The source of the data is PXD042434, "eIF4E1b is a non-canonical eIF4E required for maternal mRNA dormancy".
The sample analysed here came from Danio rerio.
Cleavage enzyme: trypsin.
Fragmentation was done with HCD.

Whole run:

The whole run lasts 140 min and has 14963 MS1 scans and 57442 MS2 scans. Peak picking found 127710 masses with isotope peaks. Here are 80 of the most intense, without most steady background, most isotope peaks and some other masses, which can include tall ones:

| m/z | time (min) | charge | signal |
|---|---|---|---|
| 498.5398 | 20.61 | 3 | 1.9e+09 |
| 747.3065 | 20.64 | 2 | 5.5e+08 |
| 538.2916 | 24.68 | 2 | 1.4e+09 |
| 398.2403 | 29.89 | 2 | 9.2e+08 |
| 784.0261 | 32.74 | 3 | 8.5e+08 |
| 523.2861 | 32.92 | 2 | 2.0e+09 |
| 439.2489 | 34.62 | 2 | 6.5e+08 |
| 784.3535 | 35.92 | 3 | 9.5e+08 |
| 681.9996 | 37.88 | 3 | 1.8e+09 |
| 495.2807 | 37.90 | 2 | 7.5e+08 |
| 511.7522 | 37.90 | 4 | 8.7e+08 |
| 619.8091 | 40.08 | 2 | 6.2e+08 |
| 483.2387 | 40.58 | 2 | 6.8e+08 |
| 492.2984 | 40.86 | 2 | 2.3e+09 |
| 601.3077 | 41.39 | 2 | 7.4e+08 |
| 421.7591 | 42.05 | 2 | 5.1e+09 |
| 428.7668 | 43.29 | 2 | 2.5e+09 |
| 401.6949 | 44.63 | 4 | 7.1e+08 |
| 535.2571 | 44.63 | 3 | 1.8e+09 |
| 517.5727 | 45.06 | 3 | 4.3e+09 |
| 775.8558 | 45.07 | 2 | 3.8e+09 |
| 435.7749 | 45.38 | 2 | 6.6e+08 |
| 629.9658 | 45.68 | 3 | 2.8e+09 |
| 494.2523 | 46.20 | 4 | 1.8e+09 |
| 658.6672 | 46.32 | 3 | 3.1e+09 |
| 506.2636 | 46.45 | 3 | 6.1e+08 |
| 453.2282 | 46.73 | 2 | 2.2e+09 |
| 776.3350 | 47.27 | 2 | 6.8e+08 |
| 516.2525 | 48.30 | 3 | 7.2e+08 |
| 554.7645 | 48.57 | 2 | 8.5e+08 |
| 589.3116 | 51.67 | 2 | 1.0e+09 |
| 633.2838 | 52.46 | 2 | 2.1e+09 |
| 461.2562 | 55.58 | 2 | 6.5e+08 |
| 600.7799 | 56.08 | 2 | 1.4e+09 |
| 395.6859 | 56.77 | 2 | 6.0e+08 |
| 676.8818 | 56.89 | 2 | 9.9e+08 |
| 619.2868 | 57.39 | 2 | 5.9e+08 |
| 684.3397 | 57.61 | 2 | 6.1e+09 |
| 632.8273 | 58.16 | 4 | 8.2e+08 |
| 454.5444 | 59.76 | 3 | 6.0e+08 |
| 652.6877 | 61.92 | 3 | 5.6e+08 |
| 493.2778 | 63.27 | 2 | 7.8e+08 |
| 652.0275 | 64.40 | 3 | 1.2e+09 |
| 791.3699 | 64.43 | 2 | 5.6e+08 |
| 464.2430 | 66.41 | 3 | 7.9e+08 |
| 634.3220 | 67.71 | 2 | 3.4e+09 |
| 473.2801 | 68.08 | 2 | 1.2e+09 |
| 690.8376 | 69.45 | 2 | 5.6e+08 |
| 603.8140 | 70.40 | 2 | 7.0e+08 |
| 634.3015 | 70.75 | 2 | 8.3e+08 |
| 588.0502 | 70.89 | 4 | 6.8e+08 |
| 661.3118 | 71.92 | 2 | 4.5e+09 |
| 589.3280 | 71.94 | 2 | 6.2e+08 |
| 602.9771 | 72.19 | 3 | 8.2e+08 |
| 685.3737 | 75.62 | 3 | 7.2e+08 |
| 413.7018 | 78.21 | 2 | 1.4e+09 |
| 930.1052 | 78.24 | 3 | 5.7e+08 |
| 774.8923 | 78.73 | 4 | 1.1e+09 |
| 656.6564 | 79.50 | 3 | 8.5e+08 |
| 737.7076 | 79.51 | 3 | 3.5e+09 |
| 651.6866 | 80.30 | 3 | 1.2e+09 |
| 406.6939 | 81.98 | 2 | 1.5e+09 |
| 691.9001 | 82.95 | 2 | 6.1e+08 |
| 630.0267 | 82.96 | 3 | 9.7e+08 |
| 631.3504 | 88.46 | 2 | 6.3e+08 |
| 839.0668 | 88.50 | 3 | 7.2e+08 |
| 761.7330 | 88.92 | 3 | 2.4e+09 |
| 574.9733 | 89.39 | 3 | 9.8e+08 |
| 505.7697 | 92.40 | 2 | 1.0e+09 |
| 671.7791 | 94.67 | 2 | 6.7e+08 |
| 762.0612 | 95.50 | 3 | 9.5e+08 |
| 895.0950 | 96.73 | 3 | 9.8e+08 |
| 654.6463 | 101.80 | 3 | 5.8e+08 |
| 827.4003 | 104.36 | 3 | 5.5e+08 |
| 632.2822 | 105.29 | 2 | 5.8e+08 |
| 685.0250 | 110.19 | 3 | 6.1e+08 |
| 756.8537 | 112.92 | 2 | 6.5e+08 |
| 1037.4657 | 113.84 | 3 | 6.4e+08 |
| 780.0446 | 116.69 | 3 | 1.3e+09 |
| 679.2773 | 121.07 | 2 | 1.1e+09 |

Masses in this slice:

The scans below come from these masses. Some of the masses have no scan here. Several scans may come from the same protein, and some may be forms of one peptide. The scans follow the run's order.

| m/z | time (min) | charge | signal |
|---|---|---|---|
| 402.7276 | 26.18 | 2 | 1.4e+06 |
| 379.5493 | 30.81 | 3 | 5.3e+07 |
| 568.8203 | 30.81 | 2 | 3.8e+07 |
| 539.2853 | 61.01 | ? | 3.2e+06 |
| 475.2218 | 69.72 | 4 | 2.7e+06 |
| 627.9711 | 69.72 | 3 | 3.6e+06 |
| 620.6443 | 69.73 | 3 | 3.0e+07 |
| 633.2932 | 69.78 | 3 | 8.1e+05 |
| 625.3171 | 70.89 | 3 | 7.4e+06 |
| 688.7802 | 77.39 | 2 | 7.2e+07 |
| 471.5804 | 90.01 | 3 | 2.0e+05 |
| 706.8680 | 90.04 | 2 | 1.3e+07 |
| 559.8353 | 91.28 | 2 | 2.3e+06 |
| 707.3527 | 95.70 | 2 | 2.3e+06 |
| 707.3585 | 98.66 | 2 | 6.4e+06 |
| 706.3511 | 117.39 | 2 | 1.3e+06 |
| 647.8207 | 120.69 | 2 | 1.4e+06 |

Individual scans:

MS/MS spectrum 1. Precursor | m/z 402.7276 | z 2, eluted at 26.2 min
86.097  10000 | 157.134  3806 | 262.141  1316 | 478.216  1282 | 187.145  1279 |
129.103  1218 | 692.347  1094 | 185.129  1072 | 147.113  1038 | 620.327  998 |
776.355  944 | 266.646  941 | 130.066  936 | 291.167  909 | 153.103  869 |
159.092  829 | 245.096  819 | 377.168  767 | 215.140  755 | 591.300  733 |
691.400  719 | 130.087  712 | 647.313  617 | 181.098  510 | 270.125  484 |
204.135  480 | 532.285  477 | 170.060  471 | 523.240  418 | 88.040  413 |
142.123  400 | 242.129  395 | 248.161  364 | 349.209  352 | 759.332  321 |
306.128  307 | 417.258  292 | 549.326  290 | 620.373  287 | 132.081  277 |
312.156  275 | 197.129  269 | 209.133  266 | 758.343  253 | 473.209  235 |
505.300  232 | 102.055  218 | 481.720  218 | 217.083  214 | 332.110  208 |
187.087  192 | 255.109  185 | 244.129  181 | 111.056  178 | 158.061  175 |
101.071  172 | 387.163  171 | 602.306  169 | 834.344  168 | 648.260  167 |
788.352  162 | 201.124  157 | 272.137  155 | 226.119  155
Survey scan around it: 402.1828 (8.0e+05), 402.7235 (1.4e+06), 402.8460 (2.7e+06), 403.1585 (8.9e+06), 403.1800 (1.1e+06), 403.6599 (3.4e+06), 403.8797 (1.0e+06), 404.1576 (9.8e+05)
Proposed peptide: AIDTLSGK (0.95)
Protein: Insulin-like growth factor 2 mRNA-binding protein 3 (igf2bp3, Q9PW80)
Assigned peaks: 86.097 [imm(L/I)], 88.040 [imm(D)], 129.103 [y1-H2O], 130.087 [y1-NH3], 147.113 [y1], 157.134 [a2], 185.129 [b2], 187.145 [int(TL-CO)], 197.129 [int(TL-H2O)], 201.124 [int(LS)], 204.135 [y2], 215.140 [int(TL)], 217.083 [int(DT)], 291.167 [y3], 505.300 [y5], 620.327 [y6]

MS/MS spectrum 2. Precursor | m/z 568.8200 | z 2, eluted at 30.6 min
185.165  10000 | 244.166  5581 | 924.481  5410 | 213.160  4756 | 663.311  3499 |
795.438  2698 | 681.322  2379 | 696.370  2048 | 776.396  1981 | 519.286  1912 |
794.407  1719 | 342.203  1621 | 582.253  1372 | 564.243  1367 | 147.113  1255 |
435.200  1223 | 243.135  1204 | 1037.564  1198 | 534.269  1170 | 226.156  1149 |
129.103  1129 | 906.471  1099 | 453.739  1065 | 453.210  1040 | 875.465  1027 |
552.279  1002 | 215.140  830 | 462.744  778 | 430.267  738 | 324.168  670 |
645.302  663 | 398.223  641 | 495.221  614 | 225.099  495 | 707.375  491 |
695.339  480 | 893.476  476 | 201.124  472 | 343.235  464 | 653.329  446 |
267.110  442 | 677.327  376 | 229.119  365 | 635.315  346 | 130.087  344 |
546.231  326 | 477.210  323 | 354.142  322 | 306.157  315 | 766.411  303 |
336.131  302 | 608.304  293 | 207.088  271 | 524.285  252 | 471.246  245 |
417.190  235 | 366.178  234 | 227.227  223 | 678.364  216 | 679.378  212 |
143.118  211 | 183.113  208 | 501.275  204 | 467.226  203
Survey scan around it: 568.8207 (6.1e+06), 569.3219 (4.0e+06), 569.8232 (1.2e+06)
Proposed peptide: VLEVEHSVPK (0.99)
Protein: Insulin-like growth factor 2 mRNA-binding protein 3 (igf2bp3, Q9PW80)
Assigned peaks: 129.103 [y1-H2O], 130.087 [y1-NH3], 147.113 [y1], 185.165 [a2], 201.124 [int(EV-CO)], 207.088 [int(HS-H2O)], 213.160 [b2], 215.140 [int(LE-CO)], 225.099 [int(HS)], 226.156 [y2-H2O], 229.119 [int(EV)], 243.135 [int(LE)], 244.166 [y2], 267.110 [int(EH)], 306.157 [int(HSV-H2O)], 324.168 [int(HSV)], 336.131 [int(EHS-H2O)], 342.203 [b3], 343.235 [y3], 354.142 [int(EHS)], 366.178 [int(VEH)], 398.223 [y7^2+], 430.267 [y4], 453.210 [int(VEHS)], 453.739 [y8-H2O^2+], 462.744 [y8^2+], 471.246 [int(LEVE)], 495.221 [int(EVEH)], 519.286 [y9^2+], 678.364 [y6-H2O], 679.378 [a6], 696.370 [y6], 707.375 [b6], 766.411 [a7], 776.396 [b7-H2O], 794.407 [b7], 795.438 [y7], 875.465 [b8-H2O], 893.476 [b8], 906.471 [y8-H2O], 924.481 [y8], 1037.564 [y9]

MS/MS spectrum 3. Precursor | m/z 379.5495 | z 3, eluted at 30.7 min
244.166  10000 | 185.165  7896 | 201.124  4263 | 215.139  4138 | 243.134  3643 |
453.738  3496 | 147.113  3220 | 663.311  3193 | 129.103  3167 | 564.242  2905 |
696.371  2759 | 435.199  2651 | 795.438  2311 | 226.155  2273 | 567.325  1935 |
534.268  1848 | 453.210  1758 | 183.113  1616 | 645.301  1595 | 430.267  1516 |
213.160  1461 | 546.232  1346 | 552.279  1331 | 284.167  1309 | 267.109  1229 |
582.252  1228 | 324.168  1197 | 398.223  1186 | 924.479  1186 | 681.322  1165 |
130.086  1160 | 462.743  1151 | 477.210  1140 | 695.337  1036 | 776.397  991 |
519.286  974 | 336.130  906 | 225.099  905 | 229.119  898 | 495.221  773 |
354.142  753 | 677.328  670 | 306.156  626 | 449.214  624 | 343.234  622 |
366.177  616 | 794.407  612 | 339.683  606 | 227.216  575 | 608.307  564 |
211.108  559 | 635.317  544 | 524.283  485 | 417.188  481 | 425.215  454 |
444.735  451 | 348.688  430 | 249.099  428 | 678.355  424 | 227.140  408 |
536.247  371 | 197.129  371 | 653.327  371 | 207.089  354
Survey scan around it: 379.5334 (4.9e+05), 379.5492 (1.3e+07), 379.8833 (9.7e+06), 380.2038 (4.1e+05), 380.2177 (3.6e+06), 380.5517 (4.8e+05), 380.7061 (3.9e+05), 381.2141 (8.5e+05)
Same neutral mass as scan 2, at another charge and at about the same time. Shared peaks include scan 2's y3, y4, y6, y7, y7^2+, y8, y8^2+ and y9^2+.
Proposed peptide: VLEVEHSVPK (0.99)
Protein: Insulin-like growth factor 2 mRNA-binding protein 3 (igf2bp3, Q9PW80)
Assigned peaks: 129.103 [y1-H2O], 130.086 [y1-NH3], 147.113 [y1], 185.165 [a2], 197.129 [int(VP)], 201.124 [int(EV-CO)], 207.089 [int(HS-H2O)], 211.108 [int(EV-H2O)], 213.160 [b2], 215.139 [int(LE-CO)], 225.099 [int(HS)], 226.155 [y2-H2O], 227.140 [y2-NH3], 229.119 [int(EV)], 243.134 [int(LE)], 244.166 [y2], 249.099 [int(EH-H2O)], 267.109 [int(EH)], 284.167 [y5^2+], 306.156 [int(HSV-H2O)], 324.168 [int(HSV)], 336.130 [int(EHS-H2O)], 339.683 [y6-H2O^2+], 343.234 [y3], 348.688 [y6^2+], 354.142 [int(EHS)], 366.177 [int(VEH)], 398.223 [y7^2+], 430.267 [y4], 453.210 [int(VEHS)], 453.738 [y8-H2O^2+], 462.743 [y8^2+], 495.221 [int(EVEH)], 519.286 [y9^2+], 567.325 [y5], 678.355 [y6-H2O], 696.371 [y6], 776.397 [b7-H2O], 794.407 [b7], 795.438 [y7], 924.479 [y8]

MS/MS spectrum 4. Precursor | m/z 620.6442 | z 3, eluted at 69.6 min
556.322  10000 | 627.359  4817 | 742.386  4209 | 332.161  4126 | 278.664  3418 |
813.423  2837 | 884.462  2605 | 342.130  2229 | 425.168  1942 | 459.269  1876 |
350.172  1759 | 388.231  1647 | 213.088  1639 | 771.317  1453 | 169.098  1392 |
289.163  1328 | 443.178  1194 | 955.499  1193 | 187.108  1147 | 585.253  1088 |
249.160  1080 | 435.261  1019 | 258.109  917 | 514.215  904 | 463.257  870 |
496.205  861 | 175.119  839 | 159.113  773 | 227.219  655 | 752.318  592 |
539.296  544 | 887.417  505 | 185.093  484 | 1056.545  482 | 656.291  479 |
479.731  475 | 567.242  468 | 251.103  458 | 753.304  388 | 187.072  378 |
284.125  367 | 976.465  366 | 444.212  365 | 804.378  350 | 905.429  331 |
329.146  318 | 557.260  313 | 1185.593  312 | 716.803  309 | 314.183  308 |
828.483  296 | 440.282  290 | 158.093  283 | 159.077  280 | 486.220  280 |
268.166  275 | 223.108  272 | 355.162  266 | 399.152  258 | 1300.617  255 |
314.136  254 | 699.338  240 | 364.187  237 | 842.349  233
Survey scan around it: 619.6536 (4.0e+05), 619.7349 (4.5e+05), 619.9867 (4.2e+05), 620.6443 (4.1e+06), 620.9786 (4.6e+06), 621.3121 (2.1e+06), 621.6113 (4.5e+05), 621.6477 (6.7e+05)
Proposed peptide: VSYIPDETAAADAPAVGGR (0.99)
Protein: Insulin-like growth factor 2 mRNA-binding protein 3 (igf2bp3, Q9PW80)
Assigned peaks: 158.093 [y1-NH3], 159.077 [int(AD-CO)], 159.113 [a2], 169.098 [b2-H2O], 175.119 [y1], 185.093 [int(PD-CO)], 187.072 [int(AD)], 187.108 [b2], 213.088 [int(PD)], 223.108 [int(SY-CO)], 251.103 [int(SY)], 258.109 [int(AAD)], 268.166 [int(PAV)], 278.664 [y6^2+], 284.125 [int(DAP)], 289.163 [y3], 314.183 [y7^2+], 329.146 [int(AAAD)], 332.161 [b3-H2O], 342.130 [int(PDE)], 350.172 [b3], 355.162 [int(ADAP)], 364.187 [int(SYI)], 388.231 [y4], 435.261 [a4], 443.178 [int(PDET)], 459.269 [y5], 463.257 [b4], 514.215 [int(PDETA)], 539.296 [y6-NH3], 556.322 [y6], 585.253 [int(PDETAA)], 627.359 [y7], 699.338 [y15^2+], 742.386 [y8], 804.378 [b7], 813.423 [y9], 884.462 [y10], 887.417 [b8-H2O], 905.429 [b8], 955.499 [y11], 976.465 [b9], 1056.545 [y12], 1185.593 [y13], 1300.617 [y14]

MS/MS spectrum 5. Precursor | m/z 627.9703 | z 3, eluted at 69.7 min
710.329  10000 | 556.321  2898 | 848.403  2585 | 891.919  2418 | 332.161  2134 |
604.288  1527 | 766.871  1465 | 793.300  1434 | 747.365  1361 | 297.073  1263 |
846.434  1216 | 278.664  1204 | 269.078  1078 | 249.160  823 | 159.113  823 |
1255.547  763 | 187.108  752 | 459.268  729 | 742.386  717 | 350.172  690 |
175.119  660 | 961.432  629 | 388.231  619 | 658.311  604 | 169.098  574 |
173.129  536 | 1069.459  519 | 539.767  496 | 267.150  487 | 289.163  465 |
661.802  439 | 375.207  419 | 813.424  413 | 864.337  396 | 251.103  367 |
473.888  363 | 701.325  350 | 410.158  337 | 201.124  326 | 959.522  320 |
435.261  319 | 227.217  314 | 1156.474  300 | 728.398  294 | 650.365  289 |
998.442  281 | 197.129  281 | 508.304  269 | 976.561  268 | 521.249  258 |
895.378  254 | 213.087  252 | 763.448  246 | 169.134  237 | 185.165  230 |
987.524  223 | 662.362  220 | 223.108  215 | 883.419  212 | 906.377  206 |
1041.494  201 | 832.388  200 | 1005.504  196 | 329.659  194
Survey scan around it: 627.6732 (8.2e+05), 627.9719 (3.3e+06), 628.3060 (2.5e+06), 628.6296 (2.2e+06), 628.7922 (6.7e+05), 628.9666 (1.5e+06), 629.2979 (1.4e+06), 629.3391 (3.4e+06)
Proposed peptide: none found

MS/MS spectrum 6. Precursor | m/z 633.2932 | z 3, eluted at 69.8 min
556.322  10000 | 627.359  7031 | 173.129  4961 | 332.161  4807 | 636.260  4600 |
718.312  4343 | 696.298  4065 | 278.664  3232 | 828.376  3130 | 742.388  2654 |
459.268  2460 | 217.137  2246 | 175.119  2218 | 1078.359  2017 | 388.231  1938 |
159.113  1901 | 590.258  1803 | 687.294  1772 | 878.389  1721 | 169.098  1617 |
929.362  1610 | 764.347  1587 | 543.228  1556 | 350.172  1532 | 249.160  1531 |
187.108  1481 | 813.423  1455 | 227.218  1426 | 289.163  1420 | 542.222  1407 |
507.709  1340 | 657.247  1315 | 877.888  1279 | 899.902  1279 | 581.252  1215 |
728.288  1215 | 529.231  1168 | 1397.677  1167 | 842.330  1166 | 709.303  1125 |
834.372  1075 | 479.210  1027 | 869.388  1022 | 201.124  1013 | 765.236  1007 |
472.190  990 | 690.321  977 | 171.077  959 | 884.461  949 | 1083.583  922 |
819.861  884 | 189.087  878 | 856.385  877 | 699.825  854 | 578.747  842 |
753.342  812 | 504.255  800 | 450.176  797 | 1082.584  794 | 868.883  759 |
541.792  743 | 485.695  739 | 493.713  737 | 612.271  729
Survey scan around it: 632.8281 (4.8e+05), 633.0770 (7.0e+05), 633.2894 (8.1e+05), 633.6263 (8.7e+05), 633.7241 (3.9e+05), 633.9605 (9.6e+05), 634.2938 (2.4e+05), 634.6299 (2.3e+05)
Against scan 4, this peptide measures about 37.95 Da heavier. The peaks in common include that scan's y4, y5, y6, y6^2+, y7, y8, y9 and y10. Shifted by that mass, divided by the ion's charge: that scan's b7 to 842.330, y15^2+ to 718.312.
Proposed peptide: VSYIPDETAAADAPAVGGR with a calcium ion in place of two protons (+37.947 Da); the site is not settled (0.90)
Protein: Insulin-like growth factor 2 mRNA-binding protein 3 (igf2bp3, Q9PW80)
Assigned peaks: 159.113 [a2], 169.098 [b2-H2O], 175.119 [y1], 187.108 [b2], 278.664 [y6^2+], 289.163 [y3], 332.161 [b3-H2O], 350.172 [b3], 388.231 [y4], 459.268 [y5], 556.322 [y6], 627.359 [y7], 709.303 [y15-H2O^2+], 718.312 [y15^2+], 742.388 [y8], 813.423 [y9], 842.330 [b7], 856.385 [y17^2+], 884.461 [y10], 899.902 [y18^2+]

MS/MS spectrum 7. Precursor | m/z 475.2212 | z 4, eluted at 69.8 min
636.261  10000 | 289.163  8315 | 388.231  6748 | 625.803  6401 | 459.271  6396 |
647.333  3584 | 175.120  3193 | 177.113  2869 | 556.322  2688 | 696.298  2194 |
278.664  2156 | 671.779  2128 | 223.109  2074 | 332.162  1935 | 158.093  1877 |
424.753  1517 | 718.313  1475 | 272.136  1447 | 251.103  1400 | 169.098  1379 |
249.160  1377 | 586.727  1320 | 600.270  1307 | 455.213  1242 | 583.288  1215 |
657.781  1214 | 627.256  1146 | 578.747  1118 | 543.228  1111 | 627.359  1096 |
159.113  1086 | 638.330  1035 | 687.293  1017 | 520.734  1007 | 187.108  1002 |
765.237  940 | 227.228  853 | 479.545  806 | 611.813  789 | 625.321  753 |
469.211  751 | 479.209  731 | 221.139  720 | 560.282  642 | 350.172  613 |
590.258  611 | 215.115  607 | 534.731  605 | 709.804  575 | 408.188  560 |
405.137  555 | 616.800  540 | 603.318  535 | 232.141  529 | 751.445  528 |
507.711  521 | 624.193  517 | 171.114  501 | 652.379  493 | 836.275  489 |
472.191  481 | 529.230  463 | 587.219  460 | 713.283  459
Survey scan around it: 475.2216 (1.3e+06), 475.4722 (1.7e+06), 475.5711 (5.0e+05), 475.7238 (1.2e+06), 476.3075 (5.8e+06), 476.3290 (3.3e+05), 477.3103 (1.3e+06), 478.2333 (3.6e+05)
Same neutral mass as scan 6, at another charge and at about the same time. The peaks in common include scan 6's y1, y3, y4, y5, y6, y6^2+, y7 and y15^2+.
Proposed peptide: VSYIPDETAAADAPAVGGR + a calcium ion in place of two protons (+37.947 Da) (site open) (0.90)
Protein: Insulin-like growth factor 2 mRNA-binding protein 3 (igf2bp3, Q9PW80)
Assigned peaks: 158.093 [y1-NH3], 159.113 [a2], 169.098 [b2-H2O], 171.114 [int(AV)], 175.120 [y1], 187.108 [b2], 215.115 [y2-NH3], 223.109 [int(SY-CO)], 232.141 [y2], 251.103 [int(SY)], 272.136 [y3-NH3], 278.664 [y6^2+], 289.163 [y3], 332.162 [b3-H2O], 350.172 [b3], 388.231 [y4], 459.271 [y5], 556.322 [y6], 627.359 [y7], 709.804 [y15-NH3^2+], 713.283 [b6], 718.313 [y15^2+]

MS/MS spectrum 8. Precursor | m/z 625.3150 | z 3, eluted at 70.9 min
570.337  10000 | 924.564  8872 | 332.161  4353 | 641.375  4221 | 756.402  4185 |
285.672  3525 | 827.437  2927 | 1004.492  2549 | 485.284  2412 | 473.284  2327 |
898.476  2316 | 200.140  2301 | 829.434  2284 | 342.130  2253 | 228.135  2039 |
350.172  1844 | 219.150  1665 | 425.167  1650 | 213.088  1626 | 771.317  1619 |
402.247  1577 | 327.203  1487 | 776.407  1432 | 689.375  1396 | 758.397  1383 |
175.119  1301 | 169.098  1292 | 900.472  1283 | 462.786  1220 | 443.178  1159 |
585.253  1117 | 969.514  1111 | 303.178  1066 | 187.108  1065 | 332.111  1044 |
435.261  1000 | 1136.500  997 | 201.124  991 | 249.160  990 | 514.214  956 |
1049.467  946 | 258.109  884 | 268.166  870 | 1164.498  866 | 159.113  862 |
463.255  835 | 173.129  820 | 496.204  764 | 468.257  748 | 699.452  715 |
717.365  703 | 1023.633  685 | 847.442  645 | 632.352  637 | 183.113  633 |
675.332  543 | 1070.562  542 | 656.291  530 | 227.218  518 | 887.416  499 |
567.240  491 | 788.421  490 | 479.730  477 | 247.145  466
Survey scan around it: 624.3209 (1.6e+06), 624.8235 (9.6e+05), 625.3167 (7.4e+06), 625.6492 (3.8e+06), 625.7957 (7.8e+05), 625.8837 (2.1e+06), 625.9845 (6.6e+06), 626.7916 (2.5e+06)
Relative to scan 4, this peptide measures about 14.01 Da heavier. Shared peaks include that scan's b2, b3 and b4. Shifted by that mass, divided by the ion's charge: that scan's y3 to 303.178, y4 to 402.247, y5 to 473.284, y6 to 570.337, y6^2+ to 285.672.
Proposed peptide: VSYIPDETAAADAPAVGGR[Methyl] (0.55)
Protein: Insulin-like growth factor 2 mRNA-binding protein 3 (igf2bp3, Q9PW80), if the peptide is right
Assigned peaks: 159.113 [a2], 169.098 [b2-H2O], 187.108 [b2], 213.088 [int(PD)], 228.135 [int(AVG)], 258.109 [int(AAD)], 268.166 [int(PAV)], 285.672 [y6^2+], 303.178 [y3], 332.161 [b3-H2O], 342.130 [int(PDE)], 350.172 [b3], 402.247 [y4], 435.261 [a4], 443.178 [int(PDET)], 463.255 [b4], 473.284 [y5], 514.214 [int(PDETA)], 570.337 [y6], 585.253 [int(PDETAA)], 641.375 [y7], 675.332 [b6], 756.402 [y8], 827.437 [y9], 887.416 [b8-H2O], 898.476 [y10], 969.514 [y11], 1070.562 [y12]

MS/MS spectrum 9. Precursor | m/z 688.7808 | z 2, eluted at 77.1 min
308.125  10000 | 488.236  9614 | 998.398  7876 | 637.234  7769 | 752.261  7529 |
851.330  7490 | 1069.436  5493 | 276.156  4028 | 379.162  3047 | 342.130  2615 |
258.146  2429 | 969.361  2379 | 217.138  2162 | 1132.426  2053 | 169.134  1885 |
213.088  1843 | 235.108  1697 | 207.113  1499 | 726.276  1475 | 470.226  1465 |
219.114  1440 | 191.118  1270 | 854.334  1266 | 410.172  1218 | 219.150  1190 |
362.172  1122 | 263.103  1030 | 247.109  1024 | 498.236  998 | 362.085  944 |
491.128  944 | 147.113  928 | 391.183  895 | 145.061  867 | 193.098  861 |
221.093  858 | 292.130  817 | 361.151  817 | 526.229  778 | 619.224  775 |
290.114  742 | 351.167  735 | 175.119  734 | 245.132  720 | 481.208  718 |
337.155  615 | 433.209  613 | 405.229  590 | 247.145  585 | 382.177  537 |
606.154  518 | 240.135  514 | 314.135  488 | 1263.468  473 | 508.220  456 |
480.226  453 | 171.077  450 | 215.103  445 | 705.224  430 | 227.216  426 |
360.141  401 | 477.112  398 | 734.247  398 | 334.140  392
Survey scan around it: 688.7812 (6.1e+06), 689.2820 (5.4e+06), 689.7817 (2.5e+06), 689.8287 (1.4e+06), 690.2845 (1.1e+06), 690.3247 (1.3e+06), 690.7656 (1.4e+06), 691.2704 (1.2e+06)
Proposed peptide: SGYAFVDC[+45.9877]PDEK (0.90)
Protein: Insulin-like growth factor 2 mRNA-binding protein 3 (igf2bp3, Q9PW80)
Assigned peaks: 145.061 [b2], 147.113 [y1], 191.118 [int(AF-CO)], 193.098 [int(GY-CO)], 207.113 [int(YA-CO)], 213.088 [int(PD)], 215.103 [int(VD)], 219.114 [int(AF)], 219.150 [int(FV-CO)], 221.093 [int(GY)], 235.108 [int(YA)], 247.145 [int(FV)], 258.146 [y2-H2O], 276.156 [y2], 290.114 [b3-H2O], 292.130 [int(GYA)], 308.125 [b3], 342.130 [int(PDE)], 351.167 [a4], 361.151 [b4-H2O], 362.085 [int(DC[+45.9877]P)], 362.172 [int(FVD)], 379.162 [b4], 382.177 [int(YAF)], 391.183 [y3], 433.209 [int(AFVD)], 470.226 [y4-H2O], 477.112 [int(DC[+45.9877]PD)], 488.236 [y4], 491.128 [int(C[+45.9877]PDE)], 498.236 [a5], 508.220 [b5-H2O], 526.229 [b5], 619.224 [y5-H2O], 637.234 [y5], 734.247 [y6-H2O], 752.261 [y6], 851.330 [y7], 998.398 [y8], 1069.436 [y9]

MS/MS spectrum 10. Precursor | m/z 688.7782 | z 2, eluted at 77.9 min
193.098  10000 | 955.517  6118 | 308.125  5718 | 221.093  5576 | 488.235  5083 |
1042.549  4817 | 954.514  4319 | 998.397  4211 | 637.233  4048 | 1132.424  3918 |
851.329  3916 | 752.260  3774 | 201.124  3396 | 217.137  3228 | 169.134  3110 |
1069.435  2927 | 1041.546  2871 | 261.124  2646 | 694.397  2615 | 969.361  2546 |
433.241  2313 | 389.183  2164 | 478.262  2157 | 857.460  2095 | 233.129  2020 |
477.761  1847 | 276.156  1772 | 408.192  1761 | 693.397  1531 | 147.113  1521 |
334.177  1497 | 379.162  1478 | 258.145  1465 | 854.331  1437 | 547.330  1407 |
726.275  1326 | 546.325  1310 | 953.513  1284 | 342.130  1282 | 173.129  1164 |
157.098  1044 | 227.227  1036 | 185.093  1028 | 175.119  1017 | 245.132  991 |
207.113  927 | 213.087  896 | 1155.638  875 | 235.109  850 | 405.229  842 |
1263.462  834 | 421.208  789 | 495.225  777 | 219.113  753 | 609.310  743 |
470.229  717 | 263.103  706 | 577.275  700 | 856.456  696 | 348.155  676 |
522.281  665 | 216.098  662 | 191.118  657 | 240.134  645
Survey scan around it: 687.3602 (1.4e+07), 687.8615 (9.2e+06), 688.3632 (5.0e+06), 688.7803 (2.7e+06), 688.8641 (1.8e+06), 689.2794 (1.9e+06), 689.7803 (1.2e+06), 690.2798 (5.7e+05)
The same precursor as scan 9. Recurring here: that scan's y1, y2, y4, y5, y6, y7, y8 and y9.
Proposed peptide: SGYAFVDC[+45.9877]PDEK (0.90)
Protein: Insulin-like growth factor 2 mRNA-binding protein 3 (igf2bp3, Q9PW80)
Assigned peaks: 147.113 [y1], 258.145 [y2-H2O], 276.156 [y2], 308.125 [b3], 342.130 [int(PDE)], 379.162 [b4], 470.229 [y4-H2O], 488.235 [y4], 637.233 [y5], 752.260 [y6], 851.329 [y7], 998.397 [y8], 1069.435 [y9]
Probably mixed in: GYISPYFINTAK (2+), giving 221.093 [b2], 334.177 [b3], 421.208 [b4], 433.241 [y4], 546.325 [y5], 693.397 [y6], 856.456 [y7], 953.513 [y8]

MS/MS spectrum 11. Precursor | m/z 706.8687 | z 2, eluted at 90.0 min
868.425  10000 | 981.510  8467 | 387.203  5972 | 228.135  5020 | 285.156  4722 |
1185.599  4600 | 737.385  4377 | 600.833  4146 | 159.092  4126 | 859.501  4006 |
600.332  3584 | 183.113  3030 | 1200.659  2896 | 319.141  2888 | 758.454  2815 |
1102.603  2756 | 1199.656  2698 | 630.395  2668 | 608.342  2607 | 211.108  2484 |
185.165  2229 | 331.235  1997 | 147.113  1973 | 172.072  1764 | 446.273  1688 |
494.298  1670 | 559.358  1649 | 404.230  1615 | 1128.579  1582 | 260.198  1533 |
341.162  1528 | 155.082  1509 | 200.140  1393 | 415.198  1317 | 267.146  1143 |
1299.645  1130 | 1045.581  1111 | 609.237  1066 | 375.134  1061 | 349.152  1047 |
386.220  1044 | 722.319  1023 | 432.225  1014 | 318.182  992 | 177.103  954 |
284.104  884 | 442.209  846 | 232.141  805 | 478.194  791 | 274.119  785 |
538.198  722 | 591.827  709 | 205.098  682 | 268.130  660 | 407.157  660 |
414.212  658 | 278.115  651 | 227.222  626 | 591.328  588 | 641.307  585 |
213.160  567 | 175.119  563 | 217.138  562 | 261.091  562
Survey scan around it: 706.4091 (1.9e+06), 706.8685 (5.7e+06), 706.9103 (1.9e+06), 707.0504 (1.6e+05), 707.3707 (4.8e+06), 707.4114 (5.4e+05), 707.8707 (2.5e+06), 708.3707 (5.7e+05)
Proposed peptide: LNGFLMENYALK (0.99)
Protein: Insulin-like growth factor 2 mRNA-binding protein 3 (igf2bp3, Q9PW80)
Assigned peaks: 147.113 [y1], 172.072 [int(NG)], 177.103 [int(GF-CO)], 200.140 [a2], 205.098 [int(GF)], 211.108 [b2-NH3], 228.135 [b2], 260.198 [y2], 261.091 [int(ME)], 267.146 [b3-H2O], 268.130 [b3-NH3], 278.115 [int(NY)], 285.156 [b3], 318.182 [int(GFL)], 319.141 [int(NGF)], 331.235 [y3], 349.152 [int(NYA)], 375.134 [int(MEN)], 404.230 [a4], 407.157 [int(ENY)], 414.212 [b4-H2O], 415.198 [b4-NH3], 432.225 [b4], 478.194 [int(ENYA)], 494.298 [y4], 538.198 [int(MENY)], 608.342 [y5], 737.385 [y6], 868.425 [y7], 981.510 [y8], 1128.579 [y9], 1185.599 [y10], 1299.645 [y11]
Probably mixed in: LVPGWTQAITIGR (2+), giving 175.119 [y1], 213.160 [b2], 232.141 [y2], 446.273 [y4], 559.358 [y5], 630.395 [y6], 758.454 [y7], 859.501 [y8], 1045.581 [y9], 1102.603 [y10], 1199.656 [y11]

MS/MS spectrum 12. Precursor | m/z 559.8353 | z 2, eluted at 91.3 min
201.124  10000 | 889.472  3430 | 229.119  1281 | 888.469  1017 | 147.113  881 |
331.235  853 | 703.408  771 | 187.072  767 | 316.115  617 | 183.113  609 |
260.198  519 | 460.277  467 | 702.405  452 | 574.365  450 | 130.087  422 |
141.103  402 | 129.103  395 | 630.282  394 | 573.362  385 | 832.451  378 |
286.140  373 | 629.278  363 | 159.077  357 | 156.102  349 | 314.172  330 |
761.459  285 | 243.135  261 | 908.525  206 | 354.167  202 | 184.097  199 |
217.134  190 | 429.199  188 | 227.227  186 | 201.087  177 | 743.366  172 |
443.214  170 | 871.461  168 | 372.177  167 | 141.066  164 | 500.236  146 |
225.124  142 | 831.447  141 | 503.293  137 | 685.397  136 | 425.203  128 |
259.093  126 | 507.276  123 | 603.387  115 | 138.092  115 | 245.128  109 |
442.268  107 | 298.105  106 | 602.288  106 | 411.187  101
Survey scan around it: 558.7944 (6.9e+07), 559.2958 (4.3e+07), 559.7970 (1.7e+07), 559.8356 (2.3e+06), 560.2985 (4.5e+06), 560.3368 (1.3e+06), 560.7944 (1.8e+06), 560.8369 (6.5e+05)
Proposed peptide: IPFSAPFLVK (0.90)
Protein: Insulin-like growth factor 2 mRNA-binding protein 3 (igf2bp3, Q9PW80)
Assigned peaks: 129.103 [y1-H2O], 130.087 [y1-NH3], 147.113 [y1], 503.293 [y9^2+], 603.387 [y5], 761.459 [y7], 908.525 [y8]

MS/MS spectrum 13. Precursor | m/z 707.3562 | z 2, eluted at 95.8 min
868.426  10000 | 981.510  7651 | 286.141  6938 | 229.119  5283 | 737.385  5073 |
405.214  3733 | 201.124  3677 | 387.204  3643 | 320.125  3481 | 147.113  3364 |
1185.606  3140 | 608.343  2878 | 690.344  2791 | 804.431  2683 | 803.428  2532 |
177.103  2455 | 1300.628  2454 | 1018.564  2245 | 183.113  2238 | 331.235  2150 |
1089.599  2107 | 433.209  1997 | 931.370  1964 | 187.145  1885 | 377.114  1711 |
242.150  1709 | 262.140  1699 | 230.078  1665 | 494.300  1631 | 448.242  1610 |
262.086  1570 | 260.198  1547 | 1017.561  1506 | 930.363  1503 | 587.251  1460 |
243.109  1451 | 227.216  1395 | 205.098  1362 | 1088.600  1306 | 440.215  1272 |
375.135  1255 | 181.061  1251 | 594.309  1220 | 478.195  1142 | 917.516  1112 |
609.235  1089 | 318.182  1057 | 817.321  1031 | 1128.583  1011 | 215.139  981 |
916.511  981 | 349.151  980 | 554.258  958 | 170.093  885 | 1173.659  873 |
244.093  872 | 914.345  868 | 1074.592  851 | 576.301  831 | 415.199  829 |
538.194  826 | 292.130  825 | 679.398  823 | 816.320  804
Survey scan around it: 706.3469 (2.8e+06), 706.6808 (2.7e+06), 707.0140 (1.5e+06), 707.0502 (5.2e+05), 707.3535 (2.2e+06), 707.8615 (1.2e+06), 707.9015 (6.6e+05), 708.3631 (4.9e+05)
Compared with scan 11, this peptide measures about 0.97 Da heavier. Recurring here: that scan's y3, y4, y5, y6, y7, y8, y9 and y10. Moved by the same mass: that scan's b4 to 433.209, y11 to 1300.628.
Proposed peptide: LN[Deamidated]GFLMENYALK (0.99)
Protein: Insulin-like growth factor 2 mRNA-binding protein 3 (igf2bp3, Q9PW80)
Assigned peaks: 147.113 [y1], 177.103 [int(GF-CO)], 201.124 [a2], 205.098 [int(GF)], 229.119 [b2], 244.093 [int(EN)], 260.198 [y2], 286.141 [b3], 318.182 [int(GFL)], 320.125 [int(N[Deamidated]GF)], 331.235 [y3], 349.151 [int(NYA)], 375.135 [int(MEN)], 405.214 [a4], 415.199 [b4-H2O], 433.209 [b4], 478.195 [int(ENYA)], 494.300 [y4], 608.343 [y5], 737.385 [y6], 868.426 [y7], 981.510 [y8], 1128.583 [y9], 1185.606 [y10], 1300.628 [y11]

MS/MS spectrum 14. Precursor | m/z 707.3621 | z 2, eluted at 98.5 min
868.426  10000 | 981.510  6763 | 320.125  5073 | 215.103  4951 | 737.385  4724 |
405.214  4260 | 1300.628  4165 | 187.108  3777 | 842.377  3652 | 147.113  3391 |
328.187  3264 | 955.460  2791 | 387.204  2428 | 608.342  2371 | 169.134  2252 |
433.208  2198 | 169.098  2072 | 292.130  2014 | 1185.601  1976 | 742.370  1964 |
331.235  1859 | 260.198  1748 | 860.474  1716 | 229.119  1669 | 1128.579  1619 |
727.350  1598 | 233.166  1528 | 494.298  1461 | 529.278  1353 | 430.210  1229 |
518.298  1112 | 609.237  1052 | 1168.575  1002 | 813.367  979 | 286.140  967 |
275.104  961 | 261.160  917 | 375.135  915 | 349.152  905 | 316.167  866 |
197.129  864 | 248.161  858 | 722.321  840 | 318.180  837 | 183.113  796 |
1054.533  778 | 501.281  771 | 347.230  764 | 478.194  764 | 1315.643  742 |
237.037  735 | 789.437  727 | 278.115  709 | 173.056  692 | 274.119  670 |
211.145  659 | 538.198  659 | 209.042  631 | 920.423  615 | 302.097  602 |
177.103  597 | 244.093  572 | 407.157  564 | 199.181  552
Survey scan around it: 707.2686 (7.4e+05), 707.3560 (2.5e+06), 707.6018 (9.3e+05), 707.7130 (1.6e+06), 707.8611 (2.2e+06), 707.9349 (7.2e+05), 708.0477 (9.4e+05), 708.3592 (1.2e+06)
Same precursor as scan 13, but 3 min later. Shared peaks include that scan's y4, y5, y6, y7, y8, y9, y10 and y11.
Proposed peptide: LN[Deamidated]GFLMENYALK (0.99)
Protein: Insulin-like growth factor 2 mRNA-binding protein 3 (igf2bp3, Q9PW80)
Assigned peaks: 147.113 [y1], 229.119 [b2], 260.198 [y2], 286.140 [b3], 318.180 [int(GFL)], 320.125 [int(N[Deamidated]GF)], 331.235 [y3], 349.152 [int(NYA)], 375.135 [int(MEN)], 405.214 [a4], 407.157 [int(ENY)], 433.208 [b4], 478.194 [int(ENYA)], 494.298 [y4], 538.198 [int(MENY)], 608.342 [y5], 737.385 [y6], 868.426 [y7], 920.423 [b8], 981.510 [y8], 1128.579 [y9], 1168.575 [y10-NH3], 1185.601 [y10], 1300.628 [y11]

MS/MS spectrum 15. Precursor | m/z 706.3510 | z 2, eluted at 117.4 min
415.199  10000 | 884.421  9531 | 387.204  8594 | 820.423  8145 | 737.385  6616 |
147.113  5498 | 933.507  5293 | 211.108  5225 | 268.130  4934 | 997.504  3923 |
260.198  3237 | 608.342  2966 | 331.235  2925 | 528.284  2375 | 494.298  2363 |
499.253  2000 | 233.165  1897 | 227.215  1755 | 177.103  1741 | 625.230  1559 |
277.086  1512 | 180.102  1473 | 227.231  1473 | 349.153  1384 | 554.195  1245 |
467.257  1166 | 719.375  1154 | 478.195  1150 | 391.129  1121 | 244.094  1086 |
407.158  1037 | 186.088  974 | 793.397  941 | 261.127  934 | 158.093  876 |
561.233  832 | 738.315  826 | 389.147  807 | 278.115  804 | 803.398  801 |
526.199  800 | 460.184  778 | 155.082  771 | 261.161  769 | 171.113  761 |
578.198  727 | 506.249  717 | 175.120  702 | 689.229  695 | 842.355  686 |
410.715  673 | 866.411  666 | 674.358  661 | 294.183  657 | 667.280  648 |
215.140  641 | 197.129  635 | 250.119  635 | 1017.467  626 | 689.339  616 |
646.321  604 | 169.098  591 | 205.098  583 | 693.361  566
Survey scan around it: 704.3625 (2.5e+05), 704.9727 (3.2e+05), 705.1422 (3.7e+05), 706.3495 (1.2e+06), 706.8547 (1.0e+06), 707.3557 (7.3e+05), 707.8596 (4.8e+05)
Relative to scan 11, the neutral mass is about 1.04 Da lighter. Recurring here: scan 11's y1, y2, y3, y4, y5 and y6.
Proposed peptide: LN[Ammonia-loss]GFLM[Oxidation]ENYALK (0.75)
Protein: Insulin-like growth factor 2 mRNA-binding protein 3 (igf2bp3, Q9PW80), if the peptide is right
Assigned peaks: 147.113 [y1], 177.103 [int(GF-CO)], 205.098 [int(GF)], 211.108 [b2], 233.165 [int(FL-CO)], 244.094 [int(EN)], 250.119 [b3-H2O], 260.198 [y2], 261.127 [int(LM[Oxidation])], 261.161 [int(FL)], 268.130 [b3], 277.086 [int(M[Oxidation]E)], 278.115 [int(NY)], 331.235 [y3], 349.153 [int(NYA)], 387.204 [a4], 389.147 [int(ENY-H2O)], 391.129 [int(M[Oxidation]EN)], 407.158 [int(ENY)], 415.199 [b4], 467.257 [y8-CH4SO^2+], 478.195 [int(ENYA)], 494.298 [y4], 499.253 [y8^2+], 528.284 [b5], 554.195 [int(M[Oxidation]ENY)], 608.342 [y5], 719.375 [y6-H2O], 737.385 [y6], 820.423 [y7-CH4SO], 866.411 [y7-H2O], 884.421 [y7], 933.507 [y8-CH4SO], 997.504 [y8], 1017.467 [b9-CH4SO]

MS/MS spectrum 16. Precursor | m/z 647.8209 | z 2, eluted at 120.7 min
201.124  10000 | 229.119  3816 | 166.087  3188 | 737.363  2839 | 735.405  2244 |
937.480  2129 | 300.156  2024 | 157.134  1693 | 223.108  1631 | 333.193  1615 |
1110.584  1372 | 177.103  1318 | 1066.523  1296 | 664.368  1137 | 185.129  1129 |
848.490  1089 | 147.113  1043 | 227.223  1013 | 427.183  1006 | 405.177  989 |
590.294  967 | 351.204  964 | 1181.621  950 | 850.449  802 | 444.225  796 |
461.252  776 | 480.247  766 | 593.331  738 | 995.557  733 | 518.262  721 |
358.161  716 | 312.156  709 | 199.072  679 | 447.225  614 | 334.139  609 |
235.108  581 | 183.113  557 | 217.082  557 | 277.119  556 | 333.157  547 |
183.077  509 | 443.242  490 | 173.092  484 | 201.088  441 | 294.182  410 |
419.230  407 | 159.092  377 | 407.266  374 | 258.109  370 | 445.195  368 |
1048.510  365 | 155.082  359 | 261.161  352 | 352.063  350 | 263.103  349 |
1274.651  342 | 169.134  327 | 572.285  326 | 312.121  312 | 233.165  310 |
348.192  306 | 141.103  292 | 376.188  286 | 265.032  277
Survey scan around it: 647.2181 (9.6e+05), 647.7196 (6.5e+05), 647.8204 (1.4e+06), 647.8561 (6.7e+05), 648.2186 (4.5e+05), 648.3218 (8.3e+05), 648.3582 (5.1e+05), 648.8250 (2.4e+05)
Proposed peptide: DLESIFEQWK (0.99)
Protein: Insulin-like growth factor 2 mRNA-binding protein 3 (igf2bp3, Q9PW80)
Assigned peaks: 147.113 [y1], 159.092 [imm(W)], 199.072 [int(ES-H2O)], 201.124 [a2], 217.082 [int(ES)], 229.119 [b2], 233.165 [int(IF-CO)], 258.109 [int(EQ)], 261.161 [int(IF)], 277.119 [int(FE)], 333.193 [y2], 348.192 [int(SIF)], 358.161 [b3], 405.177 [int(FEQ)], 427.183 [b4-H2O], 443.242 [y3-H2O], 444.225 [y3-NH3], 445.195 [b4], 461.252 [y3], 518.262 [int(IFEQ)], 572.285 [y4-H2O], 590.294 [y4], 737.363 [y5], 850.449 [y6], 937.480 [y7], 1048.510 [y8-H2O], 1066.523 [y8]

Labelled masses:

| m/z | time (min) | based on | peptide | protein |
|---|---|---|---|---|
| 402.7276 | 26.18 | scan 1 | AIDTLSGK | igf2bp3 |
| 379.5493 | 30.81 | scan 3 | VLEVEHSVPK | igf2bp3 |
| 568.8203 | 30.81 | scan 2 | VLEVEHSVPK | igf2bp3 |
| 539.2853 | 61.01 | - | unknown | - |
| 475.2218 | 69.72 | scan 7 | VSYIPDETAAADAPAVGGR, carrying a calcium ion in place of two protons (+37.947 Da) at an undetermined site | igf2bp3 |
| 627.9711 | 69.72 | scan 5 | unknown | - |
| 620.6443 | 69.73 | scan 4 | VSYIPDETAAADAPAVGGR | igf2bp3 |
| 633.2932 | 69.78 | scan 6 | VSYIPDETAAADAPAVGGR plus a calcium ion in place of two protons (+37.947 Da), site not determined | igf2bp3 |
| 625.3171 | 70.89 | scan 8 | VSYIPDETAAADAPAVGGR[Methyl] (uncertain) | igf2bp3, if the peptide is right |
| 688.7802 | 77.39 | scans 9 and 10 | SGYAFVDC[+45.9877]PDEK | igf2bp3 |
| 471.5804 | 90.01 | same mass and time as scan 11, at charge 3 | LNGFLMENYALK | igf2bp3 |
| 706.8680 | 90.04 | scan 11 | LNGFLMENYALK | igf2bp3 |
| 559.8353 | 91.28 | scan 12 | IPFSAPFLVK | igf2bp3 |
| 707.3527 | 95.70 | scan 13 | LN[Deamidated]GFLMENYALK | igf2bp3 |
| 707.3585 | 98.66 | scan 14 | LN[Deamidated]GFLMENYALK | igf2bp3 |
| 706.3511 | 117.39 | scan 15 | LN[Ammonia-loss]GFLM[Oxidation]ENYALK (uncertain) | igf2bp3, if the peptide is right |
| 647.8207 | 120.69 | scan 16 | DLESIFEQWK | igf2bp3 |

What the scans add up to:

- Scans 1, 2, 3, 4, 6, 7, 9, 10, 11, 12, 13, 14 and 16: 7 peptides of Insulin-like growth factor 2 mRNA-binding protein 3 (igf2bp3, Q9PW80). These scans cover residues 17-48, 53-60, 67-76 and 139-169 of its 582 residues. Scans 8 and 15 may belong here too.